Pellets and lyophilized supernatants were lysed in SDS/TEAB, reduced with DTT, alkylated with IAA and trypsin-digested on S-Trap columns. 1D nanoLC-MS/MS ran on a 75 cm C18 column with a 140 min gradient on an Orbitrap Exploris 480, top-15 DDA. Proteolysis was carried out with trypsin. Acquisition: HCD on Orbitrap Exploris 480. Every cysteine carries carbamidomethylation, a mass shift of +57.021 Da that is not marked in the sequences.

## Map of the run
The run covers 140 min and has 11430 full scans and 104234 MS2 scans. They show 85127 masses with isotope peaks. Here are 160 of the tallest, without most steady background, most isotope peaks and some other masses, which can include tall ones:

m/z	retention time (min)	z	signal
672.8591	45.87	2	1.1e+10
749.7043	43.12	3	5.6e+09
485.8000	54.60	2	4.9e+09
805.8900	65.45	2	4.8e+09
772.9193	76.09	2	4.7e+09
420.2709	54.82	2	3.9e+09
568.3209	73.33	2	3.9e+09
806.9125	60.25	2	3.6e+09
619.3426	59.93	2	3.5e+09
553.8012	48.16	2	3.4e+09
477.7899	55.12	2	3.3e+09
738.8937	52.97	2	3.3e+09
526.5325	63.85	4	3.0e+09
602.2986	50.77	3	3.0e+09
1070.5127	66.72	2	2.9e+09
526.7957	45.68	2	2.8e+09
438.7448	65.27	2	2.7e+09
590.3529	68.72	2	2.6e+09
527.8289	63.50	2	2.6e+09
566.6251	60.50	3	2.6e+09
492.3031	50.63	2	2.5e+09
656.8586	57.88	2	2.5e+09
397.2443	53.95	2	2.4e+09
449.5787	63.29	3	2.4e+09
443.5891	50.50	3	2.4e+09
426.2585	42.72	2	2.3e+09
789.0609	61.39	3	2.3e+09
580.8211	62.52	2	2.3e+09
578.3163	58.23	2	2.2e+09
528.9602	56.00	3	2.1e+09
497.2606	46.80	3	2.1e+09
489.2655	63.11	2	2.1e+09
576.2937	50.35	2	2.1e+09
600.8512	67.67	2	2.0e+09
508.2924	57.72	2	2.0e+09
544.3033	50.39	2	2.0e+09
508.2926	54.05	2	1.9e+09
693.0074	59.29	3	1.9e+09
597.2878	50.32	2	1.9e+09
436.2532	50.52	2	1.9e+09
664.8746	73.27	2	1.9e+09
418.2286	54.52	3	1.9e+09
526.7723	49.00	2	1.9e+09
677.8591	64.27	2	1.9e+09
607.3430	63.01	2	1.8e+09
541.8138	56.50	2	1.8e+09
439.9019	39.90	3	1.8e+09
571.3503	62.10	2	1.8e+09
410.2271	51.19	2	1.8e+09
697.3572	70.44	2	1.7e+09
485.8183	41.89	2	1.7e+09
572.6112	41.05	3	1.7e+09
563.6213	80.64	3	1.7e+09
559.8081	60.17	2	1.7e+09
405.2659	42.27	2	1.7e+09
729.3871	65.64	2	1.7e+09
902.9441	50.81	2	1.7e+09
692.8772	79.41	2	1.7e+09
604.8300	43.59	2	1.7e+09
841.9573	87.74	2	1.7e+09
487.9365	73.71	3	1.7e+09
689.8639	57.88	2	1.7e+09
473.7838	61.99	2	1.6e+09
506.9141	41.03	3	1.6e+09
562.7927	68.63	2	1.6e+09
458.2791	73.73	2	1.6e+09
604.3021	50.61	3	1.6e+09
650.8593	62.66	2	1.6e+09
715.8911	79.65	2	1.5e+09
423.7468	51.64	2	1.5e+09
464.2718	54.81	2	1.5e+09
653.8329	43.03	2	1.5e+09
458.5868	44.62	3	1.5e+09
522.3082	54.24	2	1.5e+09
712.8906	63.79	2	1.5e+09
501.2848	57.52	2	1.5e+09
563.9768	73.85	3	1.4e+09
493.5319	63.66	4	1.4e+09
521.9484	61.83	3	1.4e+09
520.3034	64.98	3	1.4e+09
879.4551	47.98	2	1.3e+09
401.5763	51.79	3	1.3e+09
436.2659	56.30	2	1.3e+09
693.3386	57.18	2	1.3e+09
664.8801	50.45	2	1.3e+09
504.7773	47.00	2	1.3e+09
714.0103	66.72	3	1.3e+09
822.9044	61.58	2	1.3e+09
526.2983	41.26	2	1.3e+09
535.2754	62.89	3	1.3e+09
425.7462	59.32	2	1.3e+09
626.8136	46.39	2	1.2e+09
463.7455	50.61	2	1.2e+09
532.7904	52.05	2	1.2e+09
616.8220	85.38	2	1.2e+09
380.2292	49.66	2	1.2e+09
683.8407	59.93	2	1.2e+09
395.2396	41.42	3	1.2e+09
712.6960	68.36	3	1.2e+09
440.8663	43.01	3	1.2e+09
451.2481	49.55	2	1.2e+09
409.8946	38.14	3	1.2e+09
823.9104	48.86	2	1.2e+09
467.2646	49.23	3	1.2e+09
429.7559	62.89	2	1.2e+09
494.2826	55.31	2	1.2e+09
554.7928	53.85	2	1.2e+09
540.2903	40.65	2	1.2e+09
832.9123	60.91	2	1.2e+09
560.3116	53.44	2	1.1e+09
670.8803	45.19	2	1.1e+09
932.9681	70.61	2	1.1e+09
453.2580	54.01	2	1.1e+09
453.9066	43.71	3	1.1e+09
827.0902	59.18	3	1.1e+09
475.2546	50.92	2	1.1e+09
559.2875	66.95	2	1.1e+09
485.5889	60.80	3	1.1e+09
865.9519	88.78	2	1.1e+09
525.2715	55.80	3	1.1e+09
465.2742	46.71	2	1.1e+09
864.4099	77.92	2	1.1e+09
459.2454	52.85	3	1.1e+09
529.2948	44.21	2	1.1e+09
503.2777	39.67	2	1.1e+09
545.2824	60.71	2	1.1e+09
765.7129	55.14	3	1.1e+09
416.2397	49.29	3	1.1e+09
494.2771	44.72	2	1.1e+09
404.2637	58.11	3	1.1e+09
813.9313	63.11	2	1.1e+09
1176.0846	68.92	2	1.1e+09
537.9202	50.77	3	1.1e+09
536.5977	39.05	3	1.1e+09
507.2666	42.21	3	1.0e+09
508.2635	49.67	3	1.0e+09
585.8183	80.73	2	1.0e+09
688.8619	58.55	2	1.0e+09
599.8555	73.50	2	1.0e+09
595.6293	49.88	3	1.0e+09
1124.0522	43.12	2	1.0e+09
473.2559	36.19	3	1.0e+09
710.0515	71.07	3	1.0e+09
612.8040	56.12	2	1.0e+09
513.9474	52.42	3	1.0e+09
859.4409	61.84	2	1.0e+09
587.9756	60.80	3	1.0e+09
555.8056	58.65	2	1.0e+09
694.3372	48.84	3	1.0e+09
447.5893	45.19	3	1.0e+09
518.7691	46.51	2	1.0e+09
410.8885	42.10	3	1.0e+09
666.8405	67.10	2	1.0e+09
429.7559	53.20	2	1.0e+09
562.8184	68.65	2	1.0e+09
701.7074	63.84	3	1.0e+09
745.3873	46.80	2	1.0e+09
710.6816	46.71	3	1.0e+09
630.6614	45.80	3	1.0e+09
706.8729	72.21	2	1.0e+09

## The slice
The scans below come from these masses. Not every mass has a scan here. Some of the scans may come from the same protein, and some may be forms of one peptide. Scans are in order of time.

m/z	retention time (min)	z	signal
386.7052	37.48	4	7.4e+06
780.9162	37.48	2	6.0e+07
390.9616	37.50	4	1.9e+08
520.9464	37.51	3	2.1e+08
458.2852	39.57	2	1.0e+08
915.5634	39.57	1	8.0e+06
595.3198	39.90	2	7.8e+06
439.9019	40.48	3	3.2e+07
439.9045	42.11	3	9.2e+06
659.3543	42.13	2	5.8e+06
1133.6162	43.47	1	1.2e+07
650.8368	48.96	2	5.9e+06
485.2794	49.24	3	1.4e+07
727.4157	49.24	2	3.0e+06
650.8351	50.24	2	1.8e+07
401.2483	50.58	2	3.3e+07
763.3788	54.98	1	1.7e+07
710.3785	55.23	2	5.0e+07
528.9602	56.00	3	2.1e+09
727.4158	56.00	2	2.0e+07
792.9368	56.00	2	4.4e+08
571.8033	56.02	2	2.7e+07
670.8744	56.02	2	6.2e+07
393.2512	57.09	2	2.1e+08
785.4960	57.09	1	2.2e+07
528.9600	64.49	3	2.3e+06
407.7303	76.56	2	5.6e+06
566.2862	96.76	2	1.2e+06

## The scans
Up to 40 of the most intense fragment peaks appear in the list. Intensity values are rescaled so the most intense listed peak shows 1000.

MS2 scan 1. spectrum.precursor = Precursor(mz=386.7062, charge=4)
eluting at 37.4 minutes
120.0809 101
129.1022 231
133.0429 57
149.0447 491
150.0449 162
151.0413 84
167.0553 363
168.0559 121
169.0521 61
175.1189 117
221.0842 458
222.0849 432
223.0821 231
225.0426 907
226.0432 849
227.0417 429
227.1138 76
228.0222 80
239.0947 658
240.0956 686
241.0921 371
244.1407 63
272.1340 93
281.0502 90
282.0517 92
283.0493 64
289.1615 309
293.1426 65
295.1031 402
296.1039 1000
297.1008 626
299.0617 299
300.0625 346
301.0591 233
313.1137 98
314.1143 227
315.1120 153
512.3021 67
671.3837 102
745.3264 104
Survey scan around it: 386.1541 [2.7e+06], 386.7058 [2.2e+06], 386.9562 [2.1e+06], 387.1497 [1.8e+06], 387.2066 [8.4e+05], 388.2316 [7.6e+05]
Best hit: SRQQ(-nh3)FDKPSVVNR (outside chance); SRQ(-nh3)QFDKPSVVNR (outside chance)
Localization is not certain.
From: Small ribosomal subunit protein bS21 (rpsU, A0A3E4L322, Bacteroides intestinalis), if the peptide is right
Interpreted peaks (best match): 289.1615 (y2), 175.1189 (y1), 745.3264 (b6), 671.3837 (y6), 120.0809 (imm(F)), 272.1340 (y2-17), 227.1138 (b2-17), 244.1407 (b2)

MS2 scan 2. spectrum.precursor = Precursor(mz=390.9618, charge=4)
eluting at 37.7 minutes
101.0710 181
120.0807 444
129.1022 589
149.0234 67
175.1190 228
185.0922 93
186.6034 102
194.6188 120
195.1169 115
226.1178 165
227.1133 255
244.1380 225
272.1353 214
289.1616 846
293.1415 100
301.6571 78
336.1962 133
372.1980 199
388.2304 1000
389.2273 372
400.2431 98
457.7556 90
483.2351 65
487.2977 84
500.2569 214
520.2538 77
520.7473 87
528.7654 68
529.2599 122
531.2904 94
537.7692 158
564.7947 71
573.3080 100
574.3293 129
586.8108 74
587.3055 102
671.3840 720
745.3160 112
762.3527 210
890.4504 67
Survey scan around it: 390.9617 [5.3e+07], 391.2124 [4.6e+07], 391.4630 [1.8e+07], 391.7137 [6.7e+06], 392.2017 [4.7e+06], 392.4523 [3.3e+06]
Best hit: SRQQFDKPSVVNR (secure)
From: Small ribosomal subunit protein bS21 (rpsU, A0A3E4L322, Bacteroides intestinalis)
Interpreted peaks: 388.2304 (y3), 289.1616 (y2), 671.3840 (y6), 120.0807 (imm(F)), 227.1133 (b2-17), 175.1190 (y1), 244.1380 (b2), 272.1353 (y2-17), 500.2569 (b4), 762.3527 (b6), 372.1980 (b3), 101.0710 (imm(Q)), 537.7692 (b9^2), 336.1962 (y6^2), 574.3293 (y5), 529.2599 (b9-17^2), 194.6188 (y3^2), 587.3055 (b10^2), 186.6034 (b3^2), 400.2431 (y7^2), 531.2904 (y9^2), 185.0922 (internal-PS), 457.7556 (y8^2), 487.2977 (y4), 586.8108 (y10-17^2), 528.7654 (b9-18^2), 890.4504 (b7), 483.2351 (b4-17)

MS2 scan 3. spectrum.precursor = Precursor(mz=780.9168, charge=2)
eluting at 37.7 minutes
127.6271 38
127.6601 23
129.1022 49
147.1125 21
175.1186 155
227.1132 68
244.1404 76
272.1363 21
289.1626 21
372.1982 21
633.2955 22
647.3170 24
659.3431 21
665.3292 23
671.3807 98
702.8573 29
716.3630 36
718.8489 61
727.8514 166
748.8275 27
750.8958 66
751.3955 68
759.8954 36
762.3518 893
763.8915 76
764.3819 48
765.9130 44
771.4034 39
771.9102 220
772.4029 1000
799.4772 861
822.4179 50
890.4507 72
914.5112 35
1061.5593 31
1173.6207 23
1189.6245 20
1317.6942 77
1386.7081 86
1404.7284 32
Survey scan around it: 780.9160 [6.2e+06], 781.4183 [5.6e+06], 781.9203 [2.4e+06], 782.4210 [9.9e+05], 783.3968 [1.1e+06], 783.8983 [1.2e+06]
The same neutral mass as scan 2, at another charge and at about the same time. Recurring here: that scan's b2, b3, b6, b7, y1, y2 and y6.
Best hit: SRQQFDKPSVVNR (secure)
From: Small ribosomal subunit protein bS21 (rpsU, A0A3E4L322, Bacteroides intestinalis)
Interpreted peaks: 772.4029 (precursor-17^2), 762.3518 (b6), 799.4772 (y7), 771.9102 (precursor-18^2), 175.1186 (y1), 671.3807 (y6), 1386.7081 (b12), 1317.6942 (y11), 244.1404 (b2), 890.4507 (b7), 227.1132 (b2-17), 914.5112 (y8), 1061.5593 (y9), 647.3170 (b5), 1173.6207 (b10), 372.1982 (b3), 289.1626 (y2), 659.3431 (y11^2), 272.1363 (y2-17), 1189.6245 (y10)

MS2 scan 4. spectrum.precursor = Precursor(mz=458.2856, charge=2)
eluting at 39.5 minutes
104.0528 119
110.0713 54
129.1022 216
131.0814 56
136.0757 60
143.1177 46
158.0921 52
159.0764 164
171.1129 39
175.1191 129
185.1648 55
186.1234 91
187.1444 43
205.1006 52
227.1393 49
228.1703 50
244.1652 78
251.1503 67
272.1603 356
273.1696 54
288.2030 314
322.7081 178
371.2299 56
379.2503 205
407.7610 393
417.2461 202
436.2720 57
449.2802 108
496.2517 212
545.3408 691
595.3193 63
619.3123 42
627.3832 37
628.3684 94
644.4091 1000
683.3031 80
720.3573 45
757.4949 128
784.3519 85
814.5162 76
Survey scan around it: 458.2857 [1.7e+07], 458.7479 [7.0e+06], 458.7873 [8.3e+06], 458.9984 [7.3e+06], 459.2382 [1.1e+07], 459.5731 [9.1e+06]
Best hit: TGIVKELR (secure)
From: Small ribosomal subunit protein bS21 (rpsU, A0A3E4L322, Bacteroides intestinalis)
Interpreted peaks: 644.4091 (y5), 545.3408 (y4), 407.7610 (y7^2), 272.1603 (b3), 288.2030 (y2), 379.2503 (y6^2), 417.2461 (y3), 322.7081 (y5^2), 159.0764 (b2), 175.1191 (y1), 757.4949 (y6), 449.2802 (precursor-18^2), 628.3684 (b6), 244.1652 (a3), 814.5162 (y7), 371.2299 (b4), 131.0814 (a2), 158.0921 (y1-17), 228.1703 (internal-VK), 143.1177 (internal-GI-28), 171.1129 (internal-GI), 627.3832 (y5-17)

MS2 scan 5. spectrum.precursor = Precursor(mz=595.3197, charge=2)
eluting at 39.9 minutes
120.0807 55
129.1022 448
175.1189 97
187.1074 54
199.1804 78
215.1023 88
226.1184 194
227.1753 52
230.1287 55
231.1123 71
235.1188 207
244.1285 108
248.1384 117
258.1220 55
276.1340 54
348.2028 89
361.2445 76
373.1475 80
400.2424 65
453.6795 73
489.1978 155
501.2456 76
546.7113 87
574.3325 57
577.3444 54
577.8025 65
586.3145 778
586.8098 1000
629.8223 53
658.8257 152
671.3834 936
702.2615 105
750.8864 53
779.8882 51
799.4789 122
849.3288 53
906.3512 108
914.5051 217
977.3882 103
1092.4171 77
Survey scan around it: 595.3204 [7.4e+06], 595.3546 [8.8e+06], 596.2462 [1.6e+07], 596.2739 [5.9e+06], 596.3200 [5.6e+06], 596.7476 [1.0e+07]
Against scan 2, the neutral mass is about 371.19 Da lighter. Recurring here: that scan's y1, y5, y6 and y7^2.
Best hit: QFDKPSVVNR (secure)
From: Small ribosomal subunit protein bS21 (rpsU, A0A3E4L322, Bacteroides intestinalis)
Interpreted peaks: 586.8098 (precursor-17^2), 671.3834 (y6), 586.3145 (precursor-18^2), 914.5051 (y8), 799.4789 (y7), 248.1384 (a2), 244.1285 (internal-DK), 175.1189 (y1), 373.1475 (b3-18), 501.2456 (b4-18), 400.2424 (y7^2), 574.3325 (y5), 258.1220 (b2-18), 120.0807 (imm(F)), 187.1074 (internal-SV), 276.1340 (b2)

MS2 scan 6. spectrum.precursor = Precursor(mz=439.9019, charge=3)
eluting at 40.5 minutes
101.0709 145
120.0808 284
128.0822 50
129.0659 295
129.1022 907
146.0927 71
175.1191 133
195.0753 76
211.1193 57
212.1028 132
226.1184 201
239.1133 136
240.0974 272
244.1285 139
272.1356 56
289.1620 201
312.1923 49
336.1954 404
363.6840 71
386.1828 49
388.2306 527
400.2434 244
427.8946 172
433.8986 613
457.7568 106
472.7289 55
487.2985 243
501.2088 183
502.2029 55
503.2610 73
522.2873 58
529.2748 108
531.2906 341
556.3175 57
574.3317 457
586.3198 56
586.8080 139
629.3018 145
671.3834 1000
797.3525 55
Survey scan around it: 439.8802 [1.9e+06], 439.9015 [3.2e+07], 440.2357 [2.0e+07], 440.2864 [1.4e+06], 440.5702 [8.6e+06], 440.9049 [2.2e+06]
Against scan 5, the neutral mass is about 128.06 Da heavier. Recurring here: that scan's y1, y5, y6 and y7^2.
Best hit: QQFDKPSVVNR (secure)
From: Small ribosomal subunit protein bS21 (rpsU, A0A3E4L322, Bacteroides intestinalis)
Interpreted peaks: 671.3834 (y6), 433.8986 (precursor-18^3), 388.2306 (y3), 574.3317 (y5), 336.1954 (y6^2), 531.2906 (y9^2), 120.0808 (imm(F)), 240.0974 (b2-17), 400.2434 (y7^2), 487.2985 (y4), 289.1620 (y2), 501.2088 (b4-18), 101.0709 (a1), 629.3018 (b5-18), 244.1285 (internal-DK), 586.8080 (y10-17^2), 239.1133 (b2-18), 175.1191 (y1), 457.7568 (y8^2), 363.6840 (b6-18^2), 522.2873 (y9-18^2), 556.3175 (y5-18), 586.3198 (y10-18^2), 272.1356 (y2-17), 386.1828 (b3-18)

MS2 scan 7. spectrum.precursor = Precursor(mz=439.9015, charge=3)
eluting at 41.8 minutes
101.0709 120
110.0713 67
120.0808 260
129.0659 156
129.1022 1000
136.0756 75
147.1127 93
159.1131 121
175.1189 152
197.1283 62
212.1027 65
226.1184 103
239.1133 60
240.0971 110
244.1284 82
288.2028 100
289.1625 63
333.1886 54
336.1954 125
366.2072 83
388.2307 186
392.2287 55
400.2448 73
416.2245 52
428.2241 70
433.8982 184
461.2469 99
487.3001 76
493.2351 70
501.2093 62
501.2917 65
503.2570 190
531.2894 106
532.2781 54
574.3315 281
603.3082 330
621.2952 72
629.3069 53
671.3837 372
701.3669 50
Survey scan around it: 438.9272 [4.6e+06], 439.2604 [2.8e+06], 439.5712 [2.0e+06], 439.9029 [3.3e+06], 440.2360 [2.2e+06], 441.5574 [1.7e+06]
The same precursor as scan 6. Shared peaks include that scan's y2, y3, y4, y5, y6, y6^2, y7^2 and y9^2.
Best hit: QQFDKPSVVNR (secure)
From: Small ribosomal subunit protein bS21 (rpsU, A0A3E4L322, Bacteroides intestinalis)
Interpreted peaks: 671.3837 (y6), 574.3315 (y5), 120.0808 (imm(F)), 388.2307 (y3), 433.8982 (precursor-18^3), 175.1189 (y1), 336.1954 (y6^2), 101.0709 (a1), 240.0971 (b2-17), 531.2894 (y9^2), 244.1284 (internal-DK), 487.3001 (y4), 400.2448 (y7^2), 289.1625 (y2), 501.2093 (b4-18), 239.1133 (b2-18), 629.3069 (b5-18)

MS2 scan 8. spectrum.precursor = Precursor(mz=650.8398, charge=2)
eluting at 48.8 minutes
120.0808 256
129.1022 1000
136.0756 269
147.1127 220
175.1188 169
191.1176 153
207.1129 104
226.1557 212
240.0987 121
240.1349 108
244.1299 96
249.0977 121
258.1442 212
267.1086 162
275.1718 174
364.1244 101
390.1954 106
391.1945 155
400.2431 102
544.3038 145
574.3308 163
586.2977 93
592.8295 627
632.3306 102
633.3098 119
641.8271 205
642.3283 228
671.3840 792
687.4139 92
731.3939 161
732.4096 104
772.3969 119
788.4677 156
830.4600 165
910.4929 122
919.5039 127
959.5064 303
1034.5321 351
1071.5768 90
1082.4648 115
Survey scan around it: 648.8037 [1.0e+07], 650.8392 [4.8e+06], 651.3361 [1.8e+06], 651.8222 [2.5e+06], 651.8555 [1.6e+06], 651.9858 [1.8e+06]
Compared with scan 7, this peptide measures about 17.02 Da lighter. The peaks in common include that scan's y1, y5, y6 and y7^2.
Best hit: (pyro)-QQFDKPSVVNR (probable)
From: Small ribosomal subunit protein bS21 (rpsU, A0A3E4L322, Bacteroides intestinalis)
Interpreted peaks: 671.3840 (y6), 120.0808 (imm(F)), 642.3283 (precursor-17^2), 641.8271 (precursor-18^2), 175.1188 (y1), 574.3308 (y5), 391.1945 (internal-FDK), 240.0987 (b2), 400.2431 (y7^2)
Apparently also in the isolation window: EHDMTILQTGR, 2+, precursor 650.82. Ions: 267.1086 (b2), 687.4139 (y6), 788.4677 (y7), 919.5039 (y8), 1034.5321 (y9)

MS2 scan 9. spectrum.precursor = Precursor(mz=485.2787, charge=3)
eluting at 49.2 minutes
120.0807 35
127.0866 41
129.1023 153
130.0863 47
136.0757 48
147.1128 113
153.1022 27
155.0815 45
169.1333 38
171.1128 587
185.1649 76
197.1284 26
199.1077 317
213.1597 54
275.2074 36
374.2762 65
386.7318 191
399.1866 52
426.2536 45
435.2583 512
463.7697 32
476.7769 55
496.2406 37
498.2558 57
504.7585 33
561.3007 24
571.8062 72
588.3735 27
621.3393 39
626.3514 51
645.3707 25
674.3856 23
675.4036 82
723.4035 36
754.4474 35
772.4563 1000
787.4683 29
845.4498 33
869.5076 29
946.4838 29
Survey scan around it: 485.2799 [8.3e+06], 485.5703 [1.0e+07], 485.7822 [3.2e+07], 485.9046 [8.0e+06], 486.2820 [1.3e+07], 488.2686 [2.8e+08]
Best hit: IVVPVKEGENIEK (probable)
From: Small ribosomal subunit protein bS21 (rpsU, A0A3E4L322, Bacteroides intestinalis)
Interpreted peaks: 129.1023 (y1-18), 147.1128 (y1), 185.1649 (a2), 571.8062 (y10^2), 213.1597 (b2), 130.0863 (y1-17), 621.3393 (y11^2), 946.4838 (y8)

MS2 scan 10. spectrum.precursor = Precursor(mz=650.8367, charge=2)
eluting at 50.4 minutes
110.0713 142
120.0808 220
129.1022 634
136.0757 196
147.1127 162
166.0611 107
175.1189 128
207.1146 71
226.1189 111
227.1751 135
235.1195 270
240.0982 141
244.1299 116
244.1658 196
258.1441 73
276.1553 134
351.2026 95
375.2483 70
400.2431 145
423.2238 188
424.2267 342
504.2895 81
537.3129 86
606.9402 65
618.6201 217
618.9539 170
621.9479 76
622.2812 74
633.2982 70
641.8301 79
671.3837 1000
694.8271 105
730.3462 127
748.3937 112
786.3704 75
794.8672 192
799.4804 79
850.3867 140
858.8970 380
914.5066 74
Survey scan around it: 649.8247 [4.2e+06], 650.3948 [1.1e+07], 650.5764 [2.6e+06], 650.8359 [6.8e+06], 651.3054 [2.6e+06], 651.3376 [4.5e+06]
The same precursor as scan 8, but 2 min later. Shared peaks include scan 8's b2, y1, y6 and y7^2.
Best hit: (pyro)-QQFDKPSVVNR (secure)
From: Small ribosomal subunit protein bS21 (rpsU, A0A3E4L322, Bacteroides intestinalis)
Interpreted peaks: 671.3837 (y6), 120.0808 (imm(F)), 400.2431 (y7^2), 240.0982 (b2), 175.1189 (y1), 641.8301 (precursor-18^2), 799.4804 (y7), 914.5066 (y8)

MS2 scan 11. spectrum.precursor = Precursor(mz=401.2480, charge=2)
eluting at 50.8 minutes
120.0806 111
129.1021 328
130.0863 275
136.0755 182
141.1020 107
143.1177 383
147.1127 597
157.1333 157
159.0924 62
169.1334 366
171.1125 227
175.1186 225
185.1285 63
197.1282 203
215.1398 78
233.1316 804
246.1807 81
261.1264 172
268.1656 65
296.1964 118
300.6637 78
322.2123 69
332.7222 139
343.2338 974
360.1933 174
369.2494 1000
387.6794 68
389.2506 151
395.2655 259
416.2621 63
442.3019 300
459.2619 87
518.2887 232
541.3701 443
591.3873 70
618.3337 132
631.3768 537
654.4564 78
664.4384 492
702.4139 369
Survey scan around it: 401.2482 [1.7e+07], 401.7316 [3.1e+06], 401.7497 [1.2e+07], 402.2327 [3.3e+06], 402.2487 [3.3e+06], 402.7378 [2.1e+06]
Best hit: M(ox)IVVPVK (secure)
From: Small ribosomal subunit protein bS21 (rpsU, A0A3E4L322, Bacteroides intestinalis)
Interpreted peaks: 369.2494 (precursor-64^2), 343.2338 (y3), 233.1316 (a2), 147.1127 (y1), 541.3701 (y5), 129.1021 (y1-18), 442.3019 (y4), 130.0863 (y1-17), 395.2655 (b4-64), 197.1282 (b2-64), 360.1933 (b3), 261.1264 (b2), 296.1964 (b3-64), 459.2619 (b4), 246.1807 (y2), 654.4564 (y6), 591.3873 (b6-64)
Apparently also in the isolation window: VALETLR, 2+, precursor 401.25. Ions: 171.1125 (b2), 175.1186 (y1), 389.2506 (y3), 518.2887 (y4), 631.3768 (y5), 702.4139 (y6)

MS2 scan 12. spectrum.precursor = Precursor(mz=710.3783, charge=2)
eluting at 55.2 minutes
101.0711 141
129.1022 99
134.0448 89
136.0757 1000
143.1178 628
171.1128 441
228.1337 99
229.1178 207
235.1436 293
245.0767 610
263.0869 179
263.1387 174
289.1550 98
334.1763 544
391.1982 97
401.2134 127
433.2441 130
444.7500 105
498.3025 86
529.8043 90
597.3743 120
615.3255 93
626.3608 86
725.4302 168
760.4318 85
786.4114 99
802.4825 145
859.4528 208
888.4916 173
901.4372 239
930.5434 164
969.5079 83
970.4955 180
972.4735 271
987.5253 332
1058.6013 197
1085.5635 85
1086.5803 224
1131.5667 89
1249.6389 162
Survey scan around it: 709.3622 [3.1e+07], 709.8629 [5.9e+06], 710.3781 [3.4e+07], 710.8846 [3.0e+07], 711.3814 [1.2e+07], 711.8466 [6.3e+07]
Best hit: AVYVQKLQQVED (secure)
From: Small ribosomal subunit protein bS21 (rpsU, A0A3E4L322, Bacteroides intestinalis)
Interpreted peaks: 136.0757 (imm(Y)), 143.1178 (a2), 245.0767 (y2-18), 334.1763 (b3), 171.1128 (b2), 235.1436 (internal-VY-28), 1086.5803 (y9), 859.4528 (y7), 229.1178 (internal-VE), 1058.6013 (b9), 263.0869 (y2), 263.1387 (internal-VY), 930.5434 (b8), 1249.6389 (y10), 802.4825 (b7), 101.0711 (imm(Q)), 433.2441 (b4), 228.1337 (internal-VQ), 391.1982 (internal-YVQ), 529.8043 (b9^2), 134.0448 (y1), 498.3025 (internal-QKLQ), 969.5079 (y8-18)

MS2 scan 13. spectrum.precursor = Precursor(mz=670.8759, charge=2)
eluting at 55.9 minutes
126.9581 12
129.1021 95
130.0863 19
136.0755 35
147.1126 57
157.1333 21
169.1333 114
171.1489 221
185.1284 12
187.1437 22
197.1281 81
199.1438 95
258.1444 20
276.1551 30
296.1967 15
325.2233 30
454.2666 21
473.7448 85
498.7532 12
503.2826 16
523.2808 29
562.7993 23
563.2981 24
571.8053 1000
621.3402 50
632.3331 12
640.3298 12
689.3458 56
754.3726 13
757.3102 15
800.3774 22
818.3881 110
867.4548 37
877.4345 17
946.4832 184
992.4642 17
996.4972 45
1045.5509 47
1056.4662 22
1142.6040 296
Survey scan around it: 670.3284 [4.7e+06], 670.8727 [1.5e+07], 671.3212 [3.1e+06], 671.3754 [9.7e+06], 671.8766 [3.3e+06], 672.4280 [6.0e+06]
Against scan 9, the neutral mass is about 113.08 Da lighter. The peaks in common include scan 9's y1, y8, y10^2 and y11^2.
Best hit: VVPVKEGENIEK (secure)
From: Small ribosomal subunit protein bS21 (rpsU, A0A3E4L322, Bacteroides intestinalis)
Interpreted peaks: 571.8053 (y10^2), 1142.6040 (y10), 171.1489 (a2), 946.4832 (y8), 169.1333 (internal-VP-28), 818.3881 (y7), 199.1438 (b2), 129.1021 (y1-18), 473.7448 (y8^2), 197.1281 (internal-VP), 147.1126 (y1), 689.3458 (y6), 621.3402 (y11^2), 1045.5509 (y9), 325.2233 (internal-PVK), 276.1551 (y2), 523.2808 (y9^2), 563.2981 (y10-17^2), 562.7993 (y10-18^2), 800.3774 (y7-18), 454.2666 (internal-PVKE), 258.1444 (y2-18), 130.0863 (y1-17), 503.2826 (y4), 296.1967 (b3), 640.3298 (internal-PVKEGE)

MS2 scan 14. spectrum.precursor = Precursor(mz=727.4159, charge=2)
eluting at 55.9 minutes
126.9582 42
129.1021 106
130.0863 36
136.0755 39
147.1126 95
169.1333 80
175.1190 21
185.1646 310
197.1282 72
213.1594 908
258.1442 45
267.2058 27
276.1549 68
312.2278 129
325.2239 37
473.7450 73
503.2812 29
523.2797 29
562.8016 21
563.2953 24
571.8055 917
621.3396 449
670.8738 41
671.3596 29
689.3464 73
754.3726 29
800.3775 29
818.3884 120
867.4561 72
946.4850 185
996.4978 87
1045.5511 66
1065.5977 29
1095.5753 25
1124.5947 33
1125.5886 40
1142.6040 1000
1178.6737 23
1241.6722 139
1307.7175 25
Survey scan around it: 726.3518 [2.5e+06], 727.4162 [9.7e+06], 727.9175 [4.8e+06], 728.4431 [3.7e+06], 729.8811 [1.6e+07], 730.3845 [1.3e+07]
The same neutral mass as scan 9, at another charge, but 7 min later. Recurring here: that scan's b2, y1, y8, y10^2 and y11^2.
Best hit: IVVPVKEGENIEK (secure)
From: Small ribosomal subunit protein bS21 (rpsU, A0A3E4L322, Bacteroides intestinalis)
Interpreted peaks: 1142.6040 (y10), 571.8055 (y10^2), 213.1594 (b2), 621.3396 (y11^2), 185.1646 (a2), 946.4850 (y8), 1241.6722 (y11), 312.2278 (b3), 818.3884 (y7), 129.1021 (y1-18), 147.1126 (y1), 169.1333 (internal-VP-28), 689.3464 (y6), 473.7450 (y8^2), 197.1282 (internal-VP), 276.1549 (y2), 1045.5511 (y9), 258.1442 (y2-18), 670.8738 (y12^2), 1125.5886 (y10-18 M+1), 325.2239 (internal-PVK), 130.0863 (y1-17), 1124.5947 (y10-18), 503.2812 (y4), 1065.5977 (b10), 523.2797 (y9^2), 800.3775 (y7-18), 1307.7175 (b12), 563.2953 (y10-17^2), 1178.6737 (b11), 562.8016 (y10-18^2)

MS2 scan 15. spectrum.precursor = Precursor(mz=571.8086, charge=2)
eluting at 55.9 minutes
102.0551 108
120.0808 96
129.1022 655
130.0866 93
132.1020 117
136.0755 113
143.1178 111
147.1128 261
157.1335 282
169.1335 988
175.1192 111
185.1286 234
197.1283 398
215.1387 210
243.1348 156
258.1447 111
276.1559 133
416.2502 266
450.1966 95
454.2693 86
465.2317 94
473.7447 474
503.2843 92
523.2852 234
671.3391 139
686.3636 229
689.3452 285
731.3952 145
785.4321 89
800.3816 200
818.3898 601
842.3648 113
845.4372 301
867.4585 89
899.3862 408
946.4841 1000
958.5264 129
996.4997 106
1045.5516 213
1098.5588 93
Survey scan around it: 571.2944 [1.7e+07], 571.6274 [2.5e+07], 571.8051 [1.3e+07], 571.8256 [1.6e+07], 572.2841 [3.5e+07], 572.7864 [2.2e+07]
Against scan 13, the neutral mass is about 198.13 Da lighter. The two peak together, so the shorter may have broken off the longer in the ion source. Shared peaks include that scan's y2, y4, y6, y7, y8, y8^2, y9 and y9^2.
Best hit: PVKEGENIEK (secure)
From: Small ribosomal subunit protein bS21 (rpsU, A0A3E4L322, Bacteroides intestinalis)
Interpreted peaks: 946.4841 (y8), 169.1335 (a2), 129.1022 (y1-18), 818.3898 (y7), 473.7447 (y8^2), 197.1283 (b2), 689.3452 (y6), 147.1128 (y1), 523.2852 (y9^2), 1045.5516 (y9), 215.1387 (internal-IE-28), 800.3816 (y7-18), 243.1348 (internal-IE), 671.3391 (y6-18), 276.1559 (y2), 258.1447 (y2-18), 102.0551 (imm(E)), 996.4997 (b9), 465.2317 (y8-17^2), 130.0866 (y1-17), 503.2843 (y4), 867.4585 (b8), 454.2693 (b4)

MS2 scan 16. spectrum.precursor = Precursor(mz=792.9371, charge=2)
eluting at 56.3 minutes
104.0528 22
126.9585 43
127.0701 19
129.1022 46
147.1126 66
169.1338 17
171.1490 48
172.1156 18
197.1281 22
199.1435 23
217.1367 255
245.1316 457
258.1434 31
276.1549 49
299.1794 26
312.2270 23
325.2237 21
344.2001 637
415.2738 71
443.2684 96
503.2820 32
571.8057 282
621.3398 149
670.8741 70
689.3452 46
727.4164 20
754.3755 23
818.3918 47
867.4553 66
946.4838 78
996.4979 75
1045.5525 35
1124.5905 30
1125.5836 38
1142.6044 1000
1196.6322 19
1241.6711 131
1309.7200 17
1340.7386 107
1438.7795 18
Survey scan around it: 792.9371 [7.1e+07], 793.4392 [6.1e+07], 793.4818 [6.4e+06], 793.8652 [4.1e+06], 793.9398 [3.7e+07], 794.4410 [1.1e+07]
Compared with scan 14, this peptide measures about 131.04 Da heavier. Shared peaks include scan 14's y7, y8, y9, y10, y10^2, y11, y11^2 and y12^2. Moved by the same mass: that scan's b2 to 344.2001 (b3 here), b3 to 443.2684 (b4 here), b10 to 1196.6322 (b11 here), b11 to 1309.7200 (b12 here).
Best hit: MIVVPVKEGENIEK (secure)
From: Small ribosomal subunit protein bS21 (rpsU, A0A3E4L322, Bacteroides intestinalis)
Interpreted peaks: 1142.6044 (y10), 344.2001 (b3), 245.1316 (b2), 571.8057 (y10^2), 217.1367 (a2), 621.3398 (y11^2), 1241.6711 (y11), 1340.7386 (y12), 443.2684 (b4), 946.4838 (y8), 415.2738 (a4), 670.8741 (y12^2), 147.1126 (y1), 276.1549 (y2), 171.1490 (internal-VV-28), 818.3918 (y7), 689.3452 (y6), 129.1022 (y1-18), 1125.5836 (y10-17), 1045.5525 (y9), 503.2820 (y4), 258.1434 (y2-18), 1124.5905 (y10-18), 312.2270 (internal-IVV), 199.1435 (internal-VV), 197.1281 (internal-VP), 104.0528 (imm(M)), 325.2237 (internal-PVK), 727.4164 (y13^2), 1196.6322 (b11), 169.1338 (internal-VP-28), 1309.7200 (b12)

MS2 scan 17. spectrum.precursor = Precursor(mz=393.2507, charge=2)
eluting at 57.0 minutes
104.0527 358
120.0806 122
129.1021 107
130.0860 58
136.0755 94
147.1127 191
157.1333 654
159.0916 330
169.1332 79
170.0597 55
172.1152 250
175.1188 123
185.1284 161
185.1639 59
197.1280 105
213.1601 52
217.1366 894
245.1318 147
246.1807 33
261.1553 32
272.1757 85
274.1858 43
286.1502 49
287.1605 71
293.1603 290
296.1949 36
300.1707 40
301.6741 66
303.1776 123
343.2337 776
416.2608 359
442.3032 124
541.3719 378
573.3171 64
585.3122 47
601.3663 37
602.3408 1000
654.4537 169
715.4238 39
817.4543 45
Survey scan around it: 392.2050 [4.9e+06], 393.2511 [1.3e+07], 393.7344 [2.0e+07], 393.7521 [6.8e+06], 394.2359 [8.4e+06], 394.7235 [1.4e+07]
Compared with scan 11, this peptide measures about 15.99 Da lighter. Recurring here: scan 11's y1, y2, y3, y4, y5 and y6. Shifted by that mass: scan 11's b2 to 245.1318.
Best hit: MIVVPVK (secure)
From: Small ribosomal subunit protein bS21 (rpsU, A0A3E4L322, Bacteroides intestinalis)
Interpreted peaks: 217.1366 (a2), 343.2337 (y3), 541.3719 (y5), 104.0527 (imm(M)), 147.1127 (y1), 654.4537 (y6), 245.1318 (b2), 442.3032 (y4), 129.1021 (y1-18), 197.1280 (internal-VP), 169.1332 (internal-VP-28), 185.1639 (internal-IV-28), 130.0860 (y1-17), 213.1601 (internal-IV), 296.1949 (internal-VVP), 246.1807 (y2)

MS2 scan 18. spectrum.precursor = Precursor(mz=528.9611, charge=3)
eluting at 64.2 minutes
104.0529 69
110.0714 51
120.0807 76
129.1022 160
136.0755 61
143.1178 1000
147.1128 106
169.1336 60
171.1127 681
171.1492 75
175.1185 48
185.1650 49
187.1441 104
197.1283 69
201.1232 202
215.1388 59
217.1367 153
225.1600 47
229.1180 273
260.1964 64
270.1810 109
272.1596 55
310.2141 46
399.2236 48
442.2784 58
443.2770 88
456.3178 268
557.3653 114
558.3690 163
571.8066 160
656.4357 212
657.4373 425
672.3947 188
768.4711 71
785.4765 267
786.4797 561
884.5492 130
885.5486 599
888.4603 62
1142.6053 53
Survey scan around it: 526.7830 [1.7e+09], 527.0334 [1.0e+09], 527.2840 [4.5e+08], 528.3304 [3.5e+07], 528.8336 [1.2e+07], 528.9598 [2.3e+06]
The same neutral mass as scan 16, in a different charge state, but 8 min later. Recurring here: that scan's b4, y1, y10 and y10^2.
Best hit: MIVVPVKEGENIEK (uncertain)
From: Small ribosomal subunit protein bS21 (rpsU, A0A3E4L322, Bacteroides intestinalis), if the peptide is right
Interpreted peaks: 571.8066 (y10^2), 129.1022 (y1-18), 217.1367 (a2), 147.1128 (y1), 443.2770 (b4), 104.0529 (imm(M)), 1142.6053 (y10)
Apparently also in the isolation window: AVVEVTPVLK, 2+, precursor 527.83. Ions: 171.1127 (b2), 260.1964 (y2), 270.1810 (b3), 399.2236 (b4), 456.3178 (y4), 557.3653 (y5), 656.4357 (y6), 785.4765 (y7), 884.5492 (y8)

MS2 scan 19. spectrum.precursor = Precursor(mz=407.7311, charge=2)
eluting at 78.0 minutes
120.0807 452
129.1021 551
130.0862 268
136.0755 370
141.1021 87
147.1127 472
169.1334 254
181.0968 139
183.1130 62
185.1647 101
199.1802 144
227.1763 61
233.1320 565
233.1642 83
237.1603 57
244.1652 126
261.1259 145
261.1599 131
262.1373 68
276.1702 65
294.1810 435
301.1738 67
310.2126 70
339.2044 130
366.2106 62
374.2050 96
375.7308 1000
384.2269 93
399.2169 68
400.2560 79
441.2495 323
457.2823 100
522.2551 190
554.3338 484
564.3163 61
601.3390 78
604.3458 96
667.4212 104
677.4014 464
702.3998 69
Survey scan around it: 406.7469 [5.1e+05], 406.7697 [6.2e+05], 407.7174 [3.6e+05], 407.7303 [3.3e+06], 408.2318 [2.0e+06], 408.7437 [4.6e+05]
Best hit: no reliable match

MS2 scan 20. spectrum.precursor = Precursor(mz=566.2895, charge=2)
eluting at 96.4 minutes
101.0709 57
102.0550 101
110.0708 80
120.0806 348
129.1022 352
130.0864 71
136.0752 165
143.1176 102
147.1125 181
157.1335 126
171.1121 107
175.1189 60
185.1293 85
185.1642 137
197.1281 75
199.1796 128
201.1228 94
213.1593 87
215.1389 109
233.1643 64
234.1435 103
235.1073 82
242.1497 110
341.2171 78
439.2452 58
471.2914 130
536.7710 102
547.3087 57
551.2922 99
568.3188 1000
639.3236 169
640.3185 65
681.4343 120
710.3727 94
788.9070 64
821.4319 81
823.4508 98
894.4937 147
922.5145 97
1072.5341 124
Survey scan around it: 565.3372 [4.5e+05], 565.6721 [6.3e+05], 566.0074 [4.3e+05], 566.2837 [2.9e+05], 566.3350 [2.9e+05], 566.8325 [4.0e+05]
Best hit: no reliable match

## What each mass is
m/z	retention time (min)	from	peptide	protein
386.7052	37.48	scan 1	SRQQ(-nh3)FDKPSVVNR (only a guess)	rpsU, if the peptide is right
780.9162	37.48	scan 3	SRQQFDKPSVVNR	rpsU
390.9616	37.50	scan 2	SRQQFDKPSVVNR	rpsU
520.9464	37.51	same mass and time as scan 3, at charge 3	SRQQFDKPSVVNR	rpsU
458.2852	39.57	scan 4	TGIVKELR	rpsU
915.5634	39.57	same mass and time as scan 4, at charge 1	TGIVKELR	rpsU
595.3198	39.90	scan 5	QFDKPSVVNR	rpsU
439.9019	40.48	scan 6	QQFDKPSVVNR	rpsU
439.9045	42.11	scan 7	QQFDKPSVVNR	rpsU
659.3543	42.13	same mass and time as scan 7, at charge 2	QQFDKPSVVNR	rpsU
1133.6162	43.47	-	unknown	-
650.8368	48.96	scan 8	(pyro)-QQFDKPSVVNR	rpsU
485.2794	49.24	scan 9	IVVPVKEGENIEK	rpsU
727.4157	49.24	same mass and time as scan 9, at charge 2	IVVPVKEGENIEK	rpsU
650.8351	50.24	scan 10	(pyro)-QQFDKPSVVNR	rpsU
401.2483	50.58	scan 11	M(ox)IVVPVK	rpsU
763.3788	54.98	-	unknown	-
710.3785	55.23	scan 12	AVYVQKLQQVED	rpsU
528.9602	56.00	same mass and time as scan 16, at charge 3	MIVVPVKEGENIEK	rpsU
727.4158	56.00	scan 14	IVVPVKEGENIEK	rpsU
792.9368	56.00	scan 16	MIVVPVKEGENIEK	rpsU
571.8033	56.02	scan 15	PVKEGENIEK	rpsU
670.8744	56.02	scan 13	VVPVKEGENIEK	rpsU
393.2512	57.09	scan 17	MIVVPVK	rpsU
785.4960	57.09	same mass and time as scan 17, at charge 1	MIVVPVK	rpsU
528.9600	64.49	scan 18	MIVVPVKEGENIEK (uncertain)	rpsU, if the peptide is right
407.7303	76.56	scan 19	unknown	-
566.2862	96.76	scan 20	unknown	-

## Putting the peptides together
- Scans 2, 3, 4, 5, 6, 7, 8, 9, 10, 11, 12, 13, 14, 15, 16 and 17: 10 peptides of Small ribosomal subunit protein bS21 (rpsU, A0A3E4L322, Bacteroides intestinalis). These scans cover residues 1-14, 26-46 and 52-63 of its 63 residues. Scans 1 and 18 may belong here too.